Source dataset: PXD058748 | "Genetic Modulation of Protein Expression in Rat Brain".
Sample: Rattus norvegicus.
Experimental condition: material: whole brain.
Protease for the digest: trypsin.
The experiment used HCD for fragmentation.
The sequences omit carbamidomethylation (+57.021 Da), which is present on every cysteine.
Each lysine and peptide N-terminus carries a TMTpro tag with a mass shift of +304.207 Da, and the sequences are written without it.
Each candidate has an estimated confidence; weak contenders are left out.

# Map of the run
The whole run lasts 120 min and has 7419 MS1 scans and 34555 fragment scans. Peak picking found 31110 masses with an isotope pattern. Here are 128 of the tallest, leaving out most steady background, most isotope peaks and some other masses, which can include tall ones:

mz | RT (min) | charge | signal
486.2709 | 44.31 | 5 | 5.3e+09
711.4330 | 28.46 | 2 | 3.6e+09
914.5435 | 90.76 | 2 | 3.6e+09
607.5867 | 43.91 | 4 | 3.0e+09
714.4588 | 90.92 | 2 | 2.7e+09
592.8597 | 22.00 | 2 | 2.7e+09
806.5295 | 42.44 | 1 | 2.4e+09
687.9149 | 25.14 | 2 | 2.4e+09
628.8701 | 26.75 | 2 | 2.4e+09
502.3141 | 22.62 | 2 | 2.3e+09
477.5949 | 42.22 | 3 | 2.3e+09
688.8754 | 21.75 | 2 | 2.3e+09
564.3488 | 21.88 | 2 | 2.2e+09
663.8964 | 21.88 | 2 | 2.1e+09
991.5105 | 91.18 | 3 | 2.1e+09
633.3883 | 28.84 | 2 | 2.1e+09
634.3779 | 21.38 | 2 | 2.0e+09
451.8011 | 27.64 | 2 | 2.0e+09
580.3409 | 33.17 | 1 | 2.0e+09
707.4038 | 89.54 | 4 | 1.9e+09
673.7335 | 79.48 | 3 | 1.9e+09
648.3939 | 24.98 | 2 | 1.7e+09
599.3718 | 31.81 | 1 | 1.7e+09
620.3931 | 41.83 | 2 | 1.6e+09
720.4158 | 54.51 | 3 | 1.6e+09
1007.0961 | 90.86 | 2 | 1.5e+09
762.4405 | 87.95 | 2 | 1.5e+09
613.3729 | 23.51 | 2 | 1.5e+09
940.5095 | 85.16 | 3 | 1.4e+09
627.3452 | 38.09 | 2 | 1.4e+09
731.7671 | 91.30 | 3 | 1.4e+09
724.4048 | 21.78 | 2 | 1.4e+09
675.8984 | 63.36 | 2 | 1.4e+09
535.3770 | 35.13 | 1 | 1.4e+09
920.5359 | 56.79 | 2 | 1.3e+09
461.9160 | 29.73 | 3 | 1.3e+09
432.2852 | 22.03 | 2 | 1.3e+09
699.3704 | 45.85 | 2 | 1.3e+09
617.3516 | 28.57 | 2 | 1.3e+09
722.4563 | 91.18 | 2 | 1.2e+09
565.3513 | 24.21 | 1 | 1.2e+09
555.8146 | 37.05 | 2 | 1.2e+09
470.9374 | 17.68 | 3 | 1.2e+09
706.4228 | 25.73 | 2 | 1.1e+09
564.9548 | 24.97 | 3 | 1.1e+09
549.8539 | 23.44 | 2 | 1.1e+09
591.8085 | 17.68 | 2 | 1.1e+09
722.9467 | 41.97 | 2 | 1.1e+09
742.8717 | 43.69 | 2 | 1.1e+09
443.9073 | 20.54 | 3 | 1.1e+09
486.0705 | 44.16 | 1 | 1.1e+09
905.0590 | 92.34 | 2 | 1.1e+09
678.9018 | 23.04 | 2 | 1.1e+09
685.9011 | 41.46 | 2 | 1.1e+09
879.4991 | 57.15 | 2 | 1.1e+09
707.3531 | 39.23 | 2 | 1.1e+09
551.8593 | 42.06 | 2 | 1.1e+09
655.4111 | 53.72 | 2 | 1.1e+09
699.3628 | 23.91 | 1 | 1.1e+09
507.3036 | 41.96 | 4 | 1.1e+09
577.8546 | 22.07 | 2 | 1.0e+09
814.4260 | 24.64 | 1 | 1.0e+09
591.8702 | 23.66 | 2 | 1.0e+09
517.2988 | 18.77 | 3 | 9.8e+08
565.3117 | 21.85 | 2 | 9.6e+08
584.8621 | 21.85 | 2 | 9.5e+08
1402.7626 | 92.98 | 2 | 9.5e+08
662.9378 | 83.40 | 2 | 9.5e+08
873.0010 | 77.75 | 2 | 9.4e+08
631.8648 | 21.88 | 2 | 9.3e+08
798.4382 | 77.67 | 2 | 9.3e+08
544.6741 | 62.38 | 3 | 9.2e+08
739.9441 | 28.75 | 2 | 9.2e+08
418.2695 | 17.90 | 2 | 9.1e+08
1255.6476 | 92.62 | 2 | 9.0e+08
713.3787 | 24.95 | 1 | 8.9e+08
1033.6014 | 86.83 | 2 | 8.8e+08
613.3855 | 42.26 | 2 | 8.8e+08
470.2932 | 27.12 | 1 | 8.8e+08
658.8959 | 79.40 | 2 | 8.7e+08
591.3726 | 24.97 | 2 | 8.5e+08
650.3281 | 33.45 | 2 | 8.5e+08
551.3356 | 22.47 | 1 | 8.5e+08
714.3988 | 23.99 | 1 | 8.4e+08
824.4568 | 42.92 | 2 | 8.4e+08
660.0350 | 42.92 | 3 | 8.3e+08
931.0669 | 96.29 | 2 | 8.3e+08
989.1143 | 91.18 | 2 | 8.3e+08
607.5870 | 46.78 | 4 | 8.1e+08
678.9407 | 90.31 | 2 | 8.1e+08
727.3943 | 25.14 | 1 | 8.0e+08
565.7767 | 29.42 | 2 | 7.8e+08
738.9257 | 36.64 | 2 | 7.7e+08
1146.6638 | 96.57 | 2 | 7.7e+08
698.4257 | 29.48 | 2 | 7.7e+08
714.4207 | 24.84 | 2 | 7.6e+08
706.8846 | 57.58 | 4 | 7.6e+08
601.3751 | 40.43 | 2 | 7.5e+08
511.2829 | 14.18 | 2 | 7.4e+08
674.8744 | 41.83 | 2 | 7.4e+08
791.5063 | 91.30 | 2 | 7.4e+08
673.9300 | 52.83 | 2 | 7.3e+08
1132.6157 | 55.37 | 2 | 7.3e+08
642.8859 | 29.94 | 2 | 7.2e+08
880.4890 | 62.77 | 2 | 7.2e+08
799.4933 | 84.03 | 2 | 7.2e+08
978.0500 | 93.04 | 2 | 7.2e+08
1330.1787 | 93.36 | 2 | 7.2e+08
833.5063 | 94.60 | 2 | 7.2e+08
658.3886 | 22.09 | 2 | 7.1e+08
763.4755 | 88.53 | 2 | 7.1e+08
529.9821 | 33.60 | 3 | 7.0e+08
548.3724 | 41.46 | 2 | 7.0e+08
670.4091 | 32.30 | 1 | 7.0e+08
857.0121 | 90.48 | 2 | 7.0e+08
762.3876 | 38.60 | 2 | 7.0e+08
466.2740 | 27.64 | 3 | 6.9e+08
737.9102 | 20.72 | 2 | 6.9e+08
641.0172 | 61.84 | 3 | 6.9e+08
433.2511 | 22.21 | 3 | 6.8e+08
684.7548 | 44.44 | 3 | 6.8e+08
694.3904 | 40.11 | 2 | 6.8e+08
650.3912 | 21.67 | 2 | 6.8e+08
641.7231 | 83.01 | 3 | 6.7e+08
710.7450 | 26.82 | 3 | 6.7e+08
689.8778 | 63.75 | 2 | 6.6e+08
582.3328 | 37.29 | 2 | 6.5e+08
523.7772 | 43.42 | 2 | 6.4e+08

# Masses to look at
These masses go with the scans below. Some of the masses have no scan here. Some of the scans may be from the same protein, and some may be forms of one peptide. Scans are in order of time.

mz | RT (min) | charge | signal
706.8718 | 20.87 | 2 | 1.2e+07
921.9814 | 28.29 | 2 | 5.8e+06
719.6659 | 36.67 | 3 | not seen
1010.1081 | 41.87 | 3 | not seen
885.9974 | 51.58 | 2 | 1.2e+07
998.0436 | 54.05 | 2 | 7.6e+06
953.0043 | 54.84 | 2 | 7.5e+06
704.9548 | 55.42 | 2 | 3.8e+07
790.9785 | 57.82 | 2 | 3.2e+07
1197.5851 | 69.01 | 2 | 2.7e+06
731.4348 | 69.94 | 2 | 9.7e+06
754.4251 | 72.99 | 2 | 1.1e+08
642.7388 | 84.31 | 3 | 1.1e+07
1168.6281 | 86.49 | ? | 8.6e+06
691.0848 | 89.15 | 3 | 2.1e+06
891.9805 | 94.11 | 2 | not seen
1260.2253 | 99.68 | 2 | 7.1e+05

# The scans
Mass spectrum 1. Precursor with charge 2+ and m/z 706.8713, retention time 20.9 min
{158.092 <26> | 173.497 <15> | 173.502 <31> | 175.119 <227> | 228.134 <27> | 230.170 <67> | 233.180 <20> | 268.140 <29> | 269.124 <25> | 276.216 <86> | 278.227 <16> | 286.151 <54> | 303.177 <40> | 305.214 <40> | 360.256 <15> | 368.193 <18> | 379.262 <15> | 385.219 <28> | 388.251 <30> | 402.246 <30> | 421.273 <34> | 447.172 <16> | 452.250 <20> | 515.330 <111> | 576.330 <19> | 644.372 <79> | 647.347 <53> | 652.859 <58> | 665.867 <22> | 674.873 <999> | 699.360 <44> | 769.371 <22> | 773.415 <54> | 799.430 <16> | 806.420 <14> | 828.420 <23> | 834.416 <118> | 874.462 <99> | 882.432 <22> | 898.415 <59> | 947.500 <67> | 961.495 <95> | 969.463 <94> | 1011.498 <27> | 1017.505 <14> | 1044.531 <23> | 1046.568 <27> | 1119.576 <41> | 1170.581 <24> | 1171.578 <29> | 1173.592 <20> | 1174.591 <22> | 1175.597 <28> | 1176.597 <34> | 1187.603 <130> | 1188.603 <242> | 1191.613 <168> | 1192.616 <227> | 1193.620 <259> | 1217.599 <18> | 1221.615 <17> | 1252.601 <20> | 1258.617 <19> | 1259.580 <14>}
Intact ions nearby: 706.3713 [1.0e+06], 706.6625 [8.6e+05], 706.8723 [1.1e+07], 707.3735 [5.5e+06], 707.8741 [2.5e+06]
What each peak is: y1+ +R = 175.119, y2+ +Q = 303.177, y3+ +V = 402.246, y4+ +I = 515.330, y5+ +E = 644.372, y6+ +E = 773.415, y7+ +T = 874.462, y8+ +S = 961.495, b1+ +M[+15.9949] = 452.250, b4+ +STE = 769.371, b5+ +E = 898.415, b6+ +I = 1011.498, y1-NH3+ = 158.092, y2-NH3+ = 286.151, y3-NH3+ = 385.219, b3-CH4SO+ = 576.330, b5-CH4SO+ = 834.416, b6-CH4SO+ = 947.500, b7-CH4SO+ = 1046.568, p-CH4SO++ = 674.873, internal STEE = 447.172, intact tag = 305.214
Peptide call: M[+15.9949]STEEIVQR
Confidence: almost certain, 99%
Other candidates: none in contention
Protein: 26S proteasome regulatory subunit 6A (Psmc3, Q63569)

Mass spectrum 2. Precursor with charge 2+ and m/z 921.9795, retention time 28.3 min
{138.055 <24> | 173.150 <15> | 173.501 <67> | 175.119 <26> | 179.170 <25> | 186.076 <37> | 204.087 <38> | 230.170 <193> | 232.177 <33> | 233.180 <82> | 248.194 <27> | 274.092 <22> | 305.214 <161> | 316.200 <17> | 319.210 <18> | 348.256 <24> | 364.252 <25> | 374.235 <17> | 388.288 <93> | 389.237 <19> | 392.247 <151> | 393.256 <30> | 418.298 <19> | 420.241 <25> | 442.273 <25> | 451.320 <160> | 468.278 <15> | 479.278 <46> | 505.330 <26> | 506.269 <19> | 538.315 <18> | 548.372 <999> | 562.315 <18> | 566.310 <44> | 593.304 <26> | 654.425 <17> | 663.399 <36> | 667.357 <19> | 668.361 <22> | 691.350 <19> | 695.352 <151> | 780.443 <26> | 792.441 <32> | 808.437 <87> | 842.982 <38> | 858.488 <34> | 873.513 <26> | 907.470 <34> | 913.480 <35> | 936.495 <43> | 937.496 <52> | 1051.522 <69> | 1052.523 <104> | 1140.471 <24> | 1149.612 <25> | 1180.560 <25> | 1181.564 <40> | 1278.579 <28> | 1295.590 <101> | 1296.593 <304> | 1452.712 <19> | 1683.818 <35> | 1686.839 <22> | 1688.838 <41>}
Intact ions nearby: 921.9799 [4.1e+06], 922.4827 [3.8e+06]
What each peak is: y1+ +K = 451.320, y2+ +P = 548.372, y3+ +D = 663.399, y4+ +E = 792.441, y5+ +D = 907.470, b1+ +S = 392.247, b2+ +S = 479.278, b3+ +S = 566.310, b4+ +E = 695.352, b5+ +L = 808.437, b6+ +Q = 936.495, b7+ +D = 1051.522, b8+ +E = 1180.560, b9+ +D = 1295.590, a1+ = 364.252, a3+ = 538.315, a4+ = 667.357, a5+ = 780.443, intact tag = 305.214
Peptide call: SSSELQDEDPK
Confidence: almost certain, 99%
Other candidates: none in contention
Protein: Rho guanine nucleotide exchange factor 10 (Arhgef10, A6IWD5)

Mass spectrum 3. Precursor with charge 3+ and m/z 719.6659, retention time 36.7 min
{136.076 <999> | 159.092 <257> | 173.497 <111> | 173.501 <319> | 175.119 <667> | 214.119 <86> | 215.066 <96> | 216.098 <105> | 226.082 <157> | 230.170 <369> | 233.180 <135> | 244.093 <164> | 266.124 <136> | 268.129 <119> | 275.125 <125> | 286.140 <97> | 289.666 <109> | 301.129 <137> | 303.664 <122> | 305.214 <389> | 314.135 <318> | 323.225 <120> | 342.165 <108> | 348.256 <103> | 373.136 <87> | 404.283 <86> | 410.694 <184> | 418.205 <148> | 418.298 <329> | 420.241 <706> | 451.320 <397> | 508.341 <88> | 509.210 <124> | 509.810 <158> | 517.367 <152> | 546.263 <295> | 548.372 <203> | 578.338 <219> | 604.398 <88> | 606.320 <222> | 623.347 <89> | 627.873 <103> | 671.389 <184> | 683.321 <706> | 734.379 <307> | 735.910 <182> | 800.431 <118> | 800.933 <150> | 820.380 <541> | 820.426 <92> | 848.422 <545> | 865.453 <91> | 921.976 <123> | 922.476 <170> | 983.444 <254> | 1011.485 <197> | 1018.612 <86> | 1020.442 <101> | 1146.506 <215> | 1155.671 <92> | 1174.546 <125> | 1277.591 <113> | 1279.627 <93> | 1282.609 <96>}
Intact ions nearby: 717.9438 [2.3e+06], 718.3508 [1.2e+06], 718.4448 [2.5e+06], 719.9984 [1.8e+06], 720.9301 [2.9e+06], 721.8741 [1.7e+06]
What each peak is: y1+ +R = 175.119, y3+ +QD = 418.205, y4+ +Q = 546.263, y5+ +H = 683.321, y5++ = 342.165, y6+ +H = 820.380, y6++ = 410.694, y7+ +Y = 983.444, y8+ +Y = 1146.506, b1+ +D = 420.241, b2+ +W = 606.320, b3+ +Q = 734.379, b4+ +N = 848.422, b5+ +Y = 1011.485, b6+ +Y = 1174.546, a4+ = 820.426, internal QD-CO = 216.098, internal QD = 244.093, internal HQ = 266.124, internal HH = 275.125, internal YH = 301.129, internal HQQD = 509.210, imm(Y) = 136.076, imm(W) = 159.092, intact tag = 305.214
Peptide call: DWQNYYYHHQQDR
Confidence: almost certain, 99%
Other candidates: none in contention
Protein: Heterogeneous nuclear ribonucleoprotein U-like protein 2 (Hnrnpul2, A6HZV0)

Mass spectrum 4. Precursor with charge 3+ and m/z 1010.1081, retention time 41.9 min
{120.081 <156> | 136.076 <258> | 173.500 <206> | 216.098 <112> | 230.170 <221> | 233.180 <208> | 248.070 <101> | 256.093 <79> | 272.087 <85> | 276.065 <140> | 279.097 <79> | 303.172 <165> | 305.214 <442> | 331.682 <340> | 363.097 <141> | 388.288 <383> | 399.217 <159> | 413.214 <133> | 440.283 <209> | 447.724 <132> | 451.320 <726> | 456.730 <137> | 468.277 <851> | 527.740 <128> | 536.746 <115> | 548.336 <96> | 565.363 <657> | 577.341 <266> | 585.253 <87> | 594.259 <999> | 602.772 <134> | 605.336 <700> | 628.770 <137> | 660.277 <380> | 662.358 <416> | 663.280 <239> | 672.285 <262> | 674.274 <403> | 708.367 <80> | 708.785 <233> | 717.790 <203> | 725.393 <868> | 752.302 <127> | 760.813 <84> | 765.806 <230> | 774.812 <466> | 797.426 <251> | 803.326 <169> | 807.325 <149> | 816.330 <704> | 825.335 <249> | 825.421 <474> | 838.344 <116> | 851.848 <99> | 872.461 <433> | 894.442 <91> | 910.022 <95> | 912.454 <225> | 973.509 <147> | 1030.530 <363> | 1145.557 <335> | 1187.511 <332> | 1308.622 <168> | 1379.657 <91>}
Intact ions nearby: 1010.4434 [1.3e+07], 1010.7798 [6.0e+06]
What each peak is: y1+ +K = 451.320, y2+ +N = 565.363, y3+ +C = 725.393, y4+ +F = 872.461, y5+ +T = 973.509, y6+ +G = 1030.530, y7+ +D = 1145.557, y8+ +Y = 1308.622, y9+ +A = 1379.657, b1+ +Y = 468.277, b2+ +H = 605.336, b2++ = 303.172, b3+ +G = 662.358, b3++ = 331.682, b4+ +Y = 825.421, b4++ = 413.214, b5+ +S = 912.454, b5++ = 456.730, b6++ +C = 536.746, b7+ +D = 1187.511, b7++ = 594.259, b8++ +C = 674.274, b9++ +S = 717.790, b10++ +N = 774.812, b11++ +T = 825.335, y2-NH3+ = 548.336, y3-NH3+ = 708.367, b5-H2O+ = 894.442, b5-H2O++ = 447.724, b6-H2O++ = 527.740, b7-H2O++ = 585.253, b9-H2O++ = 708.785, b10-H2O++ = 765.806, b11-H2O++ = 816.330, b12-H2O++ = 851.848, a1+ = 440.283, a2+ = 577.341, a4+ = 797.426, internal NT = 216.098, internal SC = 248.070, internal CD = 276.065, internal YD = 279.097, internal SCD = 363.097, imm(F) = 120.081, imm(Y) = 136.076, intact tag = 305.214
Peptide call: YHGYSCDCSNTAYDGTFCNK
Confidence: almost certain, 99%
Other candidates: none in contention
Protein: Contactin associated protein 2 (Cntnap2, A0A8I6GH02)

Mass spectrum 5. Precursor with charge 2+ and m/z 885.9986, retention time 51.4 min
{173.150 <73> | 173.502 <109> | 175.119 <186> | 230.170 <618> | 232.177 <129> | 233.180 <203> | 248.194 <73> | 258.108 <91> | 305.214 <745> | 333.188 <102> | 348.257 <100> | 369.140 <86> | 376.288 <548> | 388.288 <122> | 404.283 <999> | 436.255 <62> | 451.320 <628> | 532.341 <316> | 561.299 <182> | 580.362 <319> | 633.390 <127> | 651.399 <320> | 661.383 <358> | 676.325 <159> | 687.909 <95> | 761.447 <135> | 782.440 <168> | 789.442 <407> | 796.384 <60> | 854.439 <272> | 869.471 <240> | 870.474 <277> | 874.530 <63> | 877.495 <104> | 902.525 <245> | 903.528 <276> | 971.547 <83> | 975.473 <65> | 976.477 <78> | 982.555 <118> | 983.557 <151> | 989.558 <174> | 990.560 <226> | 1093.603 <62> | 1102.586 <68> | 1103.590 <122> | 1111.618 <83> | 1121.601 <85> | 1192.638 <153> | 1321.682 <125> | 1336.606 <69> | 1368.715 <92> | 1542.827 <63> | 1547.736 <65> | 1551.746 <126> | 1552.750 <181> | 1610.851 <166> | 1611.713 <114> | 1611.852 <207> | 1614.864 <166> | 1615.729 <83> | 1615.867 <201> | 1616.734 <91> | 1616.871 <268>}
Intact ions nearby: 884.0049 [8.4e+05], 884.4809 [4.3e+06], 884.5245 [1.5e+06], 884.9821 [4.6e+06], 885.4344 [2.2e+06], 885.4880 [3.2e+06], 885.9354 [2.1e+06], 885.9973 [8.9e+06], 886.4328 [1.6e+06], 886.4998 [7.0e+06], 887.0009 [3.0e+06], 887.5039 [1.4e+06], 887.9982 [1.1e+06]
What each peak is: y1+ +K = 451.320, y2+ +E = 580.362, y3+ +A = 651.399, y4+ +M = 782.440, y5+ +S = 869.471, y6+ +L = 982.555, b1+ +V = 404.283, b2+ +Q = 532.341, b3+ +E = 661.383, b4+ +Q = 789.442, b5+ +L = 902.525, b6+ +S = 989.558, b6-H2O+ = 971.547, b7-H2O+ = 1102.586, a1+ = 376.288, a3+ = 633.390, a4+ = 761.447, a5+ = 874.530, internal QE = 258.108, intact tag = 305.214, b5+ isotope = 903.528
Peptide call: VQEQLSMAEK
Confidence: almost certain, 99%
Other candidates: none in contention
Protein: Leucine zipper transcription factor-like protein 1 (Lztfl1, Q562C6)

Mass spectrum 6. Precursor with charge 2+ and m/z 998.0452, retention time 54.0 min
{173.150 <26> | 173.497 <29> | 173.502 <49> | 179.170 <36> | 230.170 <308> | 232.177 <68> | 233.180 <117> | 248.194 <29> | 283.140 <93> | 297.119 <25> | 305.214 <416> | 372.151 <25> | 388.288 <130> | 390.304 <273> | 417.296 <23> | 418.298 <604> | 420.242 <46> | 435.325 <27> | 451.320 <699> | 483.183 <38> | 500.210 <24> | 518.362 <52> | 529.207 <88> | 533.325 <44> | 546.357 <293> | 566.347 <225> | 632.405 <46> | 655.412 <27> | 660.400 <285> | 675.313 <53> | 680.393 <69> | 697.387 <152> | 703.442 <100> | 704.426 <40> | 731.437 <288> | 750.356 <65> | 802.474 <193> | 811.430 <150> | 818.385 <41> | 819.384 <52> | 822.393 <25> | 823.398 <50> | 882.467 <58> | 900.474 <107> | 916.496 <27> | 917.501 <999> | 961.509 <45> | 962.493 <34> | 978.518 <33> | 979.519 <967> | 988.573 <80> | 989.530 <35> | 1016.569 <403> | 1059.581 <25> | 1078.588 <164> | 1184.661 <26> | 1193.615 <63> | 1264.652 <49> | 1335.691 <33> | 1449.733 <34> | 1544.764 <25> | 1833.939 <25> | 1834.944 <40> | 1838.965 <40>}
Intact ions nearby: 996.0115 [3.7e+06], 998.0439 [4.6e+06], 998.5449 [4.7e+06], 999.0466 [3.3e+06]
What each peak is: y1+ +K = 451.320, y2+ +D = 566.347, y3+ +M = 697.387, y4+ +N = 811.430, y5+ +A = 882.467, y6+ +P = 979.519, y7+ +V = 1078.588, y8+ +D = 1193.615, y9+ +A = 1264.652, y10+ +A = 1335.691, y11+ +N = 1449.733, b1+ +L = 418.298, b2+ +Q = 546.357, b3+ +N = 660.400, b4+ +A = 731.437, b5+ +A = 802.474, b6+ +D = 917.501, b7+ +V = 1016.569, b9+ +PA = 1184.661, b12+ +NMD = 1544.764, y6-H2O+ = 961.509, y6-NH3+ = 962.493, b6-NH3+ = 900.474, a1+ = 390.304, a2+ = 518.362, a3+ = 632.405, a4+ = 703.442, a7+ = 988.573, p-NH3++ = 989.530, internal PAN = 283.140, internal NAAD = 372.151, internal PANMD = 529.207, intact tag = 305.214
Peptide call: LQNAADVPANMDK
Confidence: almost certain, 99%
Other candidates: none in contention
Protein: Cytosolic purine 5'-nucleotidase (Nt5c2, D3ZMY7)

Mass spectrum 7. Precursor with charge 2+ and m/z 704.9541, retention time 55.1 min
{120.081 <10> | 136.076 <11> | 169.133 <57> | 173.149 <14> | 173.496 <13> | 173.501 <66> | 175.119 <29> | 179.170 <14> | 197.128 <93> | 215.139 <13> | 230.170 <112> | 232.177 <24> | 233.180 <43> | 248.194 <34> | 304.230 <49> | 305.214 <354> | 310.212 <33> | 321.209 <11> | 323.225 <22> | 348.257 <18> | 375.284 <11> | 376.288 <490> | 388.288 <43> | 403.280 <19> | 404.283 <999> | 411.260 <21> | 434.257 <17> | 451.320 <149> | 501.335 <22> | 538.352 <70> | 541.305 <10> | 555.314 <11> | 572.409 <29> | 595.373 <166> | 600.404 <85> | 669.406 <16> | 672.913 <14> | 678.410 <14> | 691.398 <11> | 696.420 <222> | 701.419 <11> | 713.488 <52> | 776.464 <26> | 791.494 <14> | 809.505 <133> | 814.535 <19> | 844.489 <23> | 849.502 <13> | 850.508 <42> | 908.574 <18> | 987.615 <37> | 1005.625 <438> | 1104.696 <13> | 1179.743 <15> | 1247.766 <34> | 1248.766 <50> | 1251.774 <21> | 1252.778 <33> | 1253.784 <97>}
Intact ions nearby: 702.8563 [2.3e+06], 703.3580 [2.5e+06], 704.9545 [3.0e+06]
What each peak is: y1+ +K = 451.320, y2+ +S = 538.352, y3+ +G = 595.373, y4+ +T = 696.420, y5+ +I = 809.505, y6+ +V = 908.574, y7+ +P = 1005.625, b1+ +V = 404.283, b2+ +P = 501.335, b3+ +V = 600.404, b4+ +I = 713.488, b5+ +T = 814.535, y4-H2O+ = 678.410, y5-H2O+ = 791.494, y7-H2O+ = 987.615, a1+ = 376.288, a3+ = 572.409, internal PV-CO = 169.133, internal PV = 197.128, internal IT = 215.139, internal PVI = 310.212, internal PVIT = 411.260, internal PVITGS = 555.314, intact tag = 305.214
Peptide call: VPVITGSK
Confidence: almost certain, 99%
Other candidates: none in contention
Protein: Prohibitin 1 (Phb1, P67779)

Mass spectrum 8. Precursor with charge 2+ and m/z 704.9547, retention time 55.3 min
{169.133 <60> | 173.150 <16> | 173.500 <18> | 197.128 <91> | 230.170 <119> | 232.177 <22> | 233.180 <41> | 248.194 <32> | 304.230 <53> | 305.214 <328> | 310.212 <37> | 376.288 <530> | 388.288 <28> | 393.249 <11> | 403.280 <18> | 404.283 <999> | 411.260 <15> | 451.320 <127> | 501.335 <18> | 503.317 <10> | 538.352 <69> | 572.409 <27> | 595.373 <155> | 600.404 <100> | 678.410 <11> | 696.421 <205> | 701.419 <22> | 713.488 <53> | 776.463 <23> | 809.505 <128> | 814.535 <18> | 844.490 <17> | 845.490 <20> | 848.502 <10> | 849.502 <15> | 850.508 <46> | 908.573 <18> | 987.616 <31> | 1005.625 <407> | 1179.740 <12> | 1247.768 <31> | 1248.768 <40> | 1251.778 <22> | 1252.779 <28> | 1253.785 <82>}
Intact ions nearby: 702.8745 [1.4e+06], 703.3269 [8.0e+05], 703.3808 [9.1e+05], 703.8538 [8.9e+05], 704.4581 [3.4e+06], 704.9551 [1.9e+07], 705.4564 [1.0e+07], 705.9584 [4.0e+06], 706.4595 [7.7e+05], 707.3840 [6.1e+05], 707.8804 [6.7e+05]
Same precursor as scan 7 and at about the same time. The peaks in common include scan 7's b5+, y1+, y2+, y3+, y4+, y5+, y6+ and y7+.
What each peak is: y1+ +K = 451.320, y2+ +S = 538.352, y3+ +G = 595.373, y4+ +T = 696.421, y5+ +I = 809.505, y6+ +V = 908.573, y7+ +P = 1005.625, y7++ = 503.317, b1+ +V = 404.283, b2+ +P = 501.335, b3+ +V = 600.404, b4+ +I = 713.488, b5+ +T = 814.535, y4-H2O+ = 678.410, y7-H2O+ = 987.616, a1+ = 376.288, a3+ = 572.409, internal PV-CO = 169.133, internal PV = 197.128, internal PVI = 310.212, internal PVIT = 411.260, intact tag = 305.214
Peptide call: VPVITGSK
Confidence: almost certain, 99%
Other candidates: none in contention
Protein: Prohibitin 1 (Phb1, P67779)

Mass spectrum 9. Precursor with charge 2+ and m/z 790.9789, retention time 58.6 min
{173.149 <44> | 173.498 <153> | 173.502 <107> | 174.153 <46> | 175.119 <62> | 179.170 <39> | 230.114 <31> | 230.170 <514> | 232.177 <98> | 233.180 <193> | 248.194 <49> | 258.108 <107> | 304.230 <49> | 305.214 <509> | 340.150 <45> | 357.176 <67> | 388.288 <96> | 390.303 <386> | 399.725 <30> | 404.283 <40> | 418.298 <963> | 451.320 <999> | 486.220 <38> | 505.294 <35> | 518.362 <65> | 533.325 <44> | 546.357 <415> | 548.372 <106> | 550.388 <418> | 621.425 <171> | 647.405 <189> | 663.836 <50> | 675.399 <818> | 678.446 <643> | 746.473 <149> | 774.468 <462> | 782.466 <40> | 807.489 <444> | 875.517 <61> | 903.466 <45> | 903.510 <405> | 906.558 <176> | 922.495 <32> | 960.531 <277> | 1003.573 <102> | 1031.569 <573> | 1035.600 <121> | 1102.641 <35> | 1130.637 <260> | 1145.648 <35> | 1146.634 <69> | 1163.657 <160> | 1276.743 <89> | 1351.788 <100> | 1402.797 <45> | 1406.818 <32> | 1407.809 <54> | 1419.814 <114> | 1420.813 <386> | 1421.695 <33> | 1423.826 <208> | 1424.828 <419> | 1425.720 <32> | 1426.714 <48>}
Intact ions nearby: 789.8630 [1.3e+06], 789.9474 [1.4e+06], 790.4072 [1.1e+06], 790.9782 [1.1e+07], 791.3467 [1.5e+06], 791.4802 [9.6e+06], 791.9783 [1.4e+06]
What each peak is: y1+ +K = 451.320, y2+ +V = 550.388, y3+ +A = 621.425, y4+ +G = 678.446, y5+ +E = 807.489, y6+ +V = 906.558, y7+ +E = 1035.600, y8+ +Q = 1163.657, b1+ +L = 418.298, b2+ +Q = 546.357, b3+ +E = 675.399, b4+ +V = 774.468, b5+ +E = 903.510, b6+ +G = 960.531, b7+ +A = 1031.569, b8+ +V = 1130.637, y8-H2O+ = 1145.648, y8-NH3+ = 1146.634, a1+ = 390.303, a2+ = 518.362, a3+ = 647.405, a4+ = 746.473, a5+ = 875.517, a7+ = 1003.573, a8+ = 1102.641, p-NH3++ = 782.466, internal QE-CO = 230.114, internal QE = 258.108, internal QEV = 357.176, internal QEVE = 486.220, intact tag = 305.214
Peptide call: LQEVEGAVK
Confidence: almost certain, 99%
Other candidates: none in contention
Protein: Myosin-10 (Myh11, A0A0G2K6S9)

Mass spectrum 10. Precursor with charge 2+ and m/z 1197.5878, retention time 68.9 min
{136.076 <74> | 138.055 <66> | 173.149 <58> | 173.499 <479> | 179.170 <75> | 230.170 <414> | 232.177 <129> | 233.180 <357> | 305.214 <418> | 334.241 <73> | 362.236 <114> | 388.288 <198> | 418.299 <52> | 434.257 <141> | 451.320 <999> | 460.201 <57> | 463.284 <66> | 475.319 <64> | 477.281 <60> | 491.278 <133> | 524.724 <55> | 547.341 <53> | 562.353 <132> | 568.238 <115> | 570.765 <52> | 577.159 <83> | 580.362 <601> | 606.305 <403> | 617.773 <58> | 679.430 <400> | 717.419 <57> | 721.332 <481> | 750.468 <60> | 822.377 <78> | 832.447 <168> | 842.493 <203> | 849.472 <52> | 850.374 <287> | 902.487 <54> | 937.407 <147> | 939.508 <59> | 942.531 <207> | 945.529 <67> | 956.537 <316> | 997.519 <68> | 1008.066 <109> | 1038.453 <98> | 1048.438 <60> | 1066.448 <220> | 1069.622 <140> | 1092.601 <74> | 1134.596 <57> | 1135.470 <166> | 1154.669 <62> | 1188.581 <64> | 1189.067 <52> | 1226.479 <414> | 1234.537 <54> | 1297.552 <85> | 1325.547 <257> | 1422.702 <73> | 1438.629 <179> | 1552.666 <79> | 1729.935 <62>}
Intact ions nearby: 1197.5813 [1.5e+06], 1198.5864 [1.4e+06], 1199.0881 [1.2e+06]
What each peak is: y1+ +K = 451.320, y2+ +E = 580.362, y3+ +V = 679.430, y4+ +Y = 842.493, y5+ +N = 956.537, y6+ +I = 1069.622, b1+ +G = 362.236, b2+ +E = 491.278, b3+ +D = 606.305, b4+ +D = 721.332, b5+ +E = 850.374, b6+ +S = 937.407, b7+ +E = 1066.448, b8+ +C = 1226.479, b9+ +V = 1325.547, b10+ +I = 1438.629, b11+ +N = 1552.666, y2-H2O+ = 562.353, y5-NH3+ = 939.508, b7-H2O+ = 1048.438, a1+ = 334.241, a2+ = 463.284, a5+ = 822.377, a7+ = 1038.453, a9+ = 1297.552, p-H2O++ = 1188.581, p-NH3++ = 1189.067, imm(Y) = 136.076, intact tag = 305.214
Peptide call: GEDDESECVINYVEK
Confidence: almost certain, 99%
Other candidates: none in contention
Protein: Cytosolic 10-formyltetrahydrofolate dehydrogenase (Aldh1l1, P28037)

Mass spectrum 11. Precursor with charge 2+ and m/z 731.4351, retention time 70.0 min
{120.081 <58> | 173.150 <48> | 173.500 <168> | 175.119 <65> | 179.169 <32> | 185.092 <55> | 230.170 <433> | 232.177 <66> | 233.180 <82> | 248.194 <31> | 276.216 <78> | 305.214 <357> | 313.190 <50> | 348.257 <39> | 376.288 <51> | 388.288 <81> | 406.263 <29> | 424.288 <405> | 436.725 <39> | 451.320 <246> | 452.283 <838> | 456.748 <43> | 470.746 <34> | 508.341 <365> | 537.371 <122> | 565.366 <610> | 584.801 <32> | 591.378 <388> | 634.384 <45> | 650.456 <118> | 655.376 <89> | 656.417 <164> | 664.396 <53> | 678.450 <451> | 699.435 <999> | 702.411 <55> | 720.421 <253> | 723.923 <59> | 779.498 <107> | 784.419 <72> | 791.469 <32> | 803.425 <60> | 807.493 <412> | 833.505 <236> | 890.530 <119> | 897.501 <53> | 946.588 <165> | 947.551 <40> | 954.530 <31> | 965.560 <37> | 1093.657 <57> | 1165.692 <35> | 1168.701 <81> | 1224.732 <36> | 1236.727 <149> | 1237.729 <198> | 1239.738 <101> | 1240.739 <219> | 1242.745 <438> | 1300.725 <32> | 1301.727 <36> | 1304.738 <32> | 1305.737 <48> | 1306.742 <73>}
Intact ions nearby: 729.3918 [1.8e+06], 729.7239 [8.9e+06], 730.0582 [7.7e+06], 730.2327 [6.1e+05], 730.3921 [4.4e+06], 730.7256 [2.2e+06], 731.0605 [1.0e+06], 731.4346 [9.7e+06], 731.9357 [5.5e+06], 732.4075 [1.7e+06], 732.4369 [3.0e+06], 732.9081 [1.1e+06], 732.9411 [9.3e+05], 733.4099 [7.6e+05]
What each peak is: y1+ +K = 451.320, y2+ +G = 508.341, y3+ +M[+15.9949] = 655.376, y4+ +E = 784.419, y5+ +L = 897.501, b1+ +F = 452.283, b2+ +L = 565.366, b3+ +L = 678.450, b4+ +E = 807.493, b5+ +M[+15.9949] = 954.530, y3-CH4SO+ = 591.378, y4-CH4SO+ = 720.421, y5-CH4SO+ = 833.505, y6-CH4SO+ = 946.588, b5-CH4SO+ = 890.530, b6-CH4SO+ = 947.551, a1+ = 424.288, a2+ = 537.371, a3+ = 650.456, a4+ = 779.498, p-CH4SO++ = 699.435, imm(F) = 120.081, intact tag = 305.214
Peptide call: FLLEM[+15.9949]GK
Confidence: almost certain, 99%
Other candidates: none in contention
Protein: Synaptic vesicle glycoprotein 2B (Sv2b, Q63564)

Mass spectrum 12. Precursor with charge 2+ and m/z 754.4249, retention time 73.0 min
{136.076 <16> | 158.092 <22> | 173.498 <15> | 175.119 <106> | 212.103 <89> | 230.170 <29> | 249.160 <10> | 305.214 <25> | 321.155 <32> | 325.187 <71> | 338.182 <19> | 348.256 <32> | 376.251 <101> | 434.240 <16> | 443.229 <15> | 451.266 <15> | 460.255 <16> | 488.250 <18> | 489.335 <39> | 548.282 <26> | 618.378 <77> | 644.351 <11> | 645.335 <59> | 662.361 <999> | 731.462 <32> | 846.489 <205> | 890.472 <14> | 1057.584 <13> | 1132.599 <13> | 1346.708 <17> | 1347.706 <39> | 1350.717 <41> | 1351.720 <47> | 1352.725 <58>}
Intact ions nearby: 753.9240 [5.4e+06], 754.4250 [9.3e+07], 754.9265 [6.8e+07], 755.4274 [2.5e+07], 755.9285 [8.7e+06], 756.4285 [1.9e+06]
What each peak is: y1+ +R = 175.119, y2+ +Y = 338.182, y3+ +L = 451.266, y5+ +PN = 662.361, y7+ +LD = 890.472, y9+ +LE = 1132.599, b1+ +A = 376.251, b2+ +L = 489.335, b3+ +E = 618.378, b4+ +L = 731.462, b5+ +D = 846.489, b7+ +PN = 1057.584, y1-NH3+ = 158.092, y2-NH3+ = 321.155, y3-NH3+ = 434.240, y4-NH3+ = 548.282, y5-NH3+ = 645.335, a1+ = 348.256, internal PN = 212.103, internal PNL = 325.187, internal PNLY = 488.250, imm(Y) = 136.076, intact tag = 305.214
Peptide call: ALELDPNLYR
Confidence: almost certain, 99%
Other candidates: none in contention
Protein: Myosin-10 (Myh11, A0A0G2K6S9) (or a close relative)

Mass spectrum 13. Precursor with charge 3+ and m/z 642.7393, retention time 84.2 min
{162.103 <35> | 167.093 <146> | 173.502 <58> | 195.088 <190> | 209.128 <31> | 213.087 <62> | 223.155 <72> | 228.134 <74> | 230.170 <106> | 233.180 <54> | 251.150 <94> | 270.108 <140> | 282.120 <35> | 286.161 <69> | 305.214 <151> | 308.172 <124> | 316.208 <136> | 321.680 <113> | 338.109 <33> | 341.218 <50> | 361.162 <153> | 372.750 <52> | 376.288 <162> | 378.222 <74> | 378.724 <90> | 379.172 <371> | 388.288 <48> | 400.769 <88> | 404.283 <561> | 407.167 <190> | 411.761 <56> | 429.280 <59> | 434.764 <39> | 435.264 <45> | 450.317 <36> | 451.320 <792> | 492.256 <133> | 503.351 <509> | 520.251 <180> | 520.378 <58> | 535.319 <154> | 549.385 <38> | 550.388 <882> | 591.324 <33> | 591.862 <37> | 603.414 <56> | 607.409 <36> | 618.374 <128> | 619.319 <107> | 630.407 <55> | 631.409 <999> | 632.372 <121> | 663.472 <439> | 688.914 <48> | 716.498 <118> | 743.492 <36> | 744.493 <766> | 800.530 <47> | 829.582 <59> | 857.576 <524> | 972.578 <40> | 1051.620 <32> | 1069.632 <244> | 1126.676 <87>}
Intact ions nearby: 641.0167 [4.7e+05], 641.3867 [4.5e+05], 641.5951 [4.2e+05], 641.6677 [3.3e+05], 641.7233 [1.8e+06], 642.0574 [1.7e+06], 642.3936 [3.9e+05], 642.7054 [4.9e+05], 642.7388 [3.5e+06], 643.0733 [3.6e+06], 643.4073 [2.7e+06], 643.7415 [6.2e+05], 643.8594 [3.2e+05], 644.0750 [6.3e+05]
What each peak is: y1+ +K = 451.320, y2+ +V = 550.388, y3+ +L = 663.472, y4+ +H = 800.530, y4++ = 400.769, y5++ +G = 429.280, y6+ +D = 972.578, y7+ +P = 1069.632, y7++ = 535.319, y8++ +L = 591.862, b1+ +V = 404.283, b2+ +V = 503.351, b3+ +Q = 631.409, b4+ +L = 744.493, b5+ +L = 857.576, b8+ +PDG = 1126.676, b9++ +H = 632.372, b10++ +L = 688.914, y7-H2O+ = 1051.620, a1+ = 376.288, a3+ = 603.414, a4+ = 716.498, a5+ = 829.582, internal GH-CO = 167.093, internal GH = 195.088, internal PD = 213.087, internal HL-CO = 223.155, internal VQ = 228.134, internal HL = 251.150, internal PDG = 270.108, internal GHL = 308.172, internal VQL = 341.218, internal PDGH = 407.167, internal PDGHL = 520.251, internal PDGHLV = 619.319, intact tag = 305.214
Peptide call: VVQLLPDGHLVK
Confidence: almost certain, 99%
Other candidates: none in contention
Protein: Paladin (Pald1, D3ZCT5)

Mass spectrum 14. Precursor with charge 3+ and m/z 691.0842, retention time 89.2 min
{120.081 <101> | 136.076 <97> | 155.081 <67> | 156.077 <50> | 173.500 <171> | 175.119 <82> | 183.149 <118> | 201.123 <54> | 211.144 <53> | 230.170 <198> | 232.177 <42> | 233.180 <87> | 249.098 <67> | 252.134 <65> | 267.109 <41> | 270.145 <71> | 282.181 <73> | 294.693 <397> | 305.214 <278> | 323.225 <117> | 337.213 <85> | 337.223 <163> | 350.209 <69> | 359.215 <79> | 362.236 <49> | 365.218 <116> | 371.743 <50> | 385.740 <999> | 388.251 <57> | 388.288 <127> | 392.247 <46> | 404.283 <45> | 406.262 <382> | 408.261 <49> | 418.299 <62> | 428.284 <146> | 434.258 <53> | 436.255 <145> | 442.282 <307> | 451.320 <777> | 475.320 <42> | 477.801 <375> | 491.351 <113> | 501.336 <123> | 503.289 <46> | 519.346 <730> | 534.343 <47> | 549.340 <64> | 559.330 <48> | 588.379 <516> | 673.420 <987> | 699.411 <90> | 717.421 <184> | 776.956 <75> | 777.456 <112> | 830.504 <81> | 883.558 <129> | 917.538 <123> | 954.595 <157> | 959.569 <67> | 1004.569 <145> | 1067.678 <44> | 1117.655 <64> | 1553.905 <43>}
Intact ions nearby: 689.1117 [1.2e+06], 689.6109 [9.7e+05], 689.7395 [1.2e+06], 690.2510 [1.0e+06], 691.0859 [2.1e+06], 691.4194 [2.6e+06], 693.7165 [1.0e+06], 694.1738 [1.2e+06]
What each peak is: y1+ +K = 451.320, y2+ +H = 588.379, y2++ = 294.693, y3+ +E = 717.421, y3++ = 359.215, y4+ +L = 830.504, y5+ +S = 917.538, y6+ +S = 1004.569, y7+ +L = 1117.655, y7++ = 559.330, y12++ = 776.956, b1+ +T = 406.262, b2+ +L = 519.346, b4+ +PG = 673.420, b6+ +PL = 883.558, b7+ +A = 954.595, b8+ +L = 1067.678, y3-H2O+ = 699.411, y3-H2O++ = 350.209, b2-H2O+ = 501.336, a2+ = 491.351, internal PG = 155.081, internal LP-CO = 183.149, internal LS = 201.123, internal LP = 211.144, internal EH-H2O = 249.098, internal PGP = 252.134, internal EH = 267.109, internal PLA = 282.181, internal LPGP = 365.218, internal PGPLA = 436.255, internal PGPLAL = 549.340, intact tag = 305.214, y12++ isotope = 777.456
Peptide call: TLPGPLALSSLEHK
Confidence: almost certain, 99%
Other candidates: none in contention
Protein: Calmodulin regulated spectrin-associated protein family, member 3 (Camsap3, A0A8I6AHT4)

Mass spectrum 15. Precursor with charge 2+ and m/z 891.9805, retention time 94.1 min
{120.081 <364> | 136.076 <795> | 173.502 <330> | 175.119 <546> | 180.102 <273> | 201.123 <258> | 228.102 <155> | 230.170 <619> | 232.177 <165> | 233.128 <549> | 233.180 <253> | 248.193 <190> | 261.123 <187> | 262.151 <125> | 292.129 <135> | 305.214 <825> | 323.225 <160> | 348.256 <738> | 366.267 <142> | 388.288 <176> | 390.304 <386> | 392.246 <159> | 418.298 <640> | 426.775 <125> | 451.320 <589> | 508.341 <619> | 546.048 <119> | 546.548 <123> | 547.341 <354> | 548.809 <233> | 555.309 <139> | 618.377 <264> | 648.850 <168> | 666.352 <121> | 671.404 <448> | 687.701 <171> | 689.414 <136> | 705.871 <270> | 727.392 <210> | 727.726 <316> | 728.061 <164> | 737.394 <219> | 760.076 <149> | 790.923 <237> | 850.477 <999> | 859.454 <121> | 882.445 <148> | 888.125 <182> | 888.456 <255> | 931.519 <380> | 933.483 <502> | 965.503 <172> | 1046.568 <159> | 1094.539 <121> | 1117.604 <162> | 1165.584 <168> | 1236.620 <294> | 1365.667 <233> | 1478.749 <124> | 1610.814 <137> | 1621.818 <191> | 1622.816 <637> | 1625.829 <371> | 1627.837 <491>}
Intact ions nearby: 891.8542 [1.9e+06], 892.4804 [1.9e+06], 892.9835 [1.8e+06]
What each peak is: y1+ +R = 175.119, y2+ +S = 262.151, y5+ +YQL = 666.352, y6+ +A = 737.394, y7+ +I = 850.477, y8+ +D = 965.503, y9+ +E = 1094.539, y10+ +A = 1165.584, y11+ +A = 1236.620, y12+ +E = 1365.667, b1+ +L = 418.298, b2+ +E = 547.341, b3+ +A = 618.377, b4+ +A = 689.414, b6+ +ED = 933.483, b7+ +I = 1046.568, b8+ +A = 1117.604, b4-H2O+ = 671.404, a1+ = 390.304, imm(Y) = 136.076, intact tag = 305.214
Peptide call: LEAAEDIAYQLSR
Confidence: almost certain, 99%
Other candidates: none in contention
Protein: Prohibitin 1 (Phb1, P67779)

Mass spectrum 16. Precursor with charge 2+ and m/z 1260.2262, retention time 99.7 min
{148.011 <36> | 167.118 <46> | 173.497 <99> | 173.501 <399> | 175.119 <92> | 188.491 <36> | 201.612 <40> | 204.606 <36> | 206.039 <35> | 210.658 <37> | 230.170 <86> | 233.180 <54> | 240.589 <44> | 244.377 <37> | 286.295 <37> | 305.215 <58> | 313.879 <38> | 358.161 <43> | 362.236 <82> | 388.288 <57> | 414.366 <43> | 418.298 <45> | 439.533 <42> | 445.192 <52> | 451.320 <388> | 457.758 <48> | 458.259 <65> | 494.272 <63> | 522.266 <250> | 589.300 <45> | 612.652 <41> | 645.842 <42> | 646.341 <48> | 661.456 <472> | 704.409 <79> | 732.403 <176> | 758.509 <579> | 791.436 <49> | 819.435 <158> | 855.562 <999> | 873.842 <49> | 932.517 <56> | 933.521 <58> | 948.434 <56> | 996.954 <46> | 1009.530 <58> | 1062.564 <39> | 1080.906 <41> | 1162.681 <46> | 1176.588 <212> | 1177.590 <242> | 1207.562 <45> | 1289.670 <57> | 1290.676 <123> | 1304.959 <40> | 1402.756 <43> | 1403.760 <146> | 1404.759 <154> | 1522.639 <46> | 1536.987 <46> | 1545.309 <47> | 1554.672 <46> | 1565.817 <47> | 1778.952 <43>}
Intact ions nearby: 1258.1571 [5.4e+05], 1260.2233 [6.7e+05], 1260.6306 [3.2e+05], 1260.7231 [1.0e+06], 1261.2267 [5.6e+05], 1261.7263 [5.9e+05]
What each peak is: y1+ +K = 451.320, y3+ +PL = 661.456, y4+ +P = 758.509, y5+ +P = 855.562, b1+ +G = 362.236, b2+ +C = 522.266, b4+ +PL = 732.403, b5+ +S = 819.435, b6+ +L = 932.517, b8+ +ED = 1176.588, b9+ +L = 1289.670, b10+ +L = 1402.756, b11+ +Y = 1565.817, a2+ = 494.272, a4+ = 704.409, a5+ = 791.436, internal LED = 358.161, internal SLED = 445.192, intact tag = 305.215, b6+ isotope = 933.521, b8+ isotope = 1177.590
Peptide call: GCPLSLEDLLYVPPPLK
Confidence: almost certain, 99%
Other candidates: none in contention
Protein: Calmodulin regulated spectrin-associated protein family, member 3 (Camsap3, A0A8I6AHT4)

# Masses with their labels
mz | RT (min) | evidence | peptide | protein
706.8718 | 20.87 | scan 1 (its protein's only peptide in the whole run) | M[+15.9949]STEEIVQR | Psmc3 (rests on one peptide)
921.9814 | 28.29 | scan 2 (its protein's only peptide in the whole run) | SSSELQDEDPK | Arhgef10 (rests on one peptide)
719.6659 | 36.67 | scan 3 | DWQNYYYHHQQDR | Hnrnpul2
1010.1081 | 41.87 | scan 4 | YHGYSCDCSNTAYDGTFCNK | Cntnap2
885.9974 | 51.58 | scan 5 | VQEQLSMAEK | Lztfl1
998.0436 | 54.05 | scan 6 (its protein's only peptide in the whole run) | LQNAADVPANMDK | Nt5c2 (rests on one peptide)
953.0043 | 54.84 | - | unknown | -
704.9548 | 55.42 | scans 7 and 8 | VPVITGSK | Phb1
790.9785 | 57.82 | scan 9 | LQEVEGAVK | Myh11
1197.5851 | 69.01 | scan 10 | GEDDESECVINYVEK | Aldh1l1
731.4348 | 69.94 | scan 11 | FLLEM[+15.9949]GK | Sv2b
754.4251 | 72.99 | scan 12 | ALELDPNLYR | Myh11 (or a close relative)
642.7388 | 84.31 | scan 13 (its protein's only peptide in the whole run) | VVQLLPDGHLVK | Pald1 (rests on one peptide)
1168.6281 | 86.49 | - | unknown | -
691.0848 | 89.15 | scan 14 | TLPGPLALSSLEHK | Camsap3
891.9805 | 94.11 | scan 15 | LEAAEDIAYQLSR | Phb1
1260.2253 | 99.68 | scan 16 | GCPLSLEDLLYVPPPLK | Camsap3

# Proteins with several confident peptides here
- Scans 7, 8 and 15: 2 peptides of Prohibitin 1 (Phb1, P67779). These scans cover residues 76-83 and 241-253 of its 272 residues.
- Scans 9 and 12: 2 peptides of Myosin-10 (Myh11, A0A0G2K6S9). These scans cover residues 760-769 and 1808-1816 of its 1945 residues. 1 of the peptides could also come from a close relative.
- Scans 14 and 16: 2 peptides of Calmodulin regulated spectrin-associated protein family, member 3 (Camsap3, A0A8I6AHT4). These scans cover residues 155-168 and 311-327 of its 1281 residues.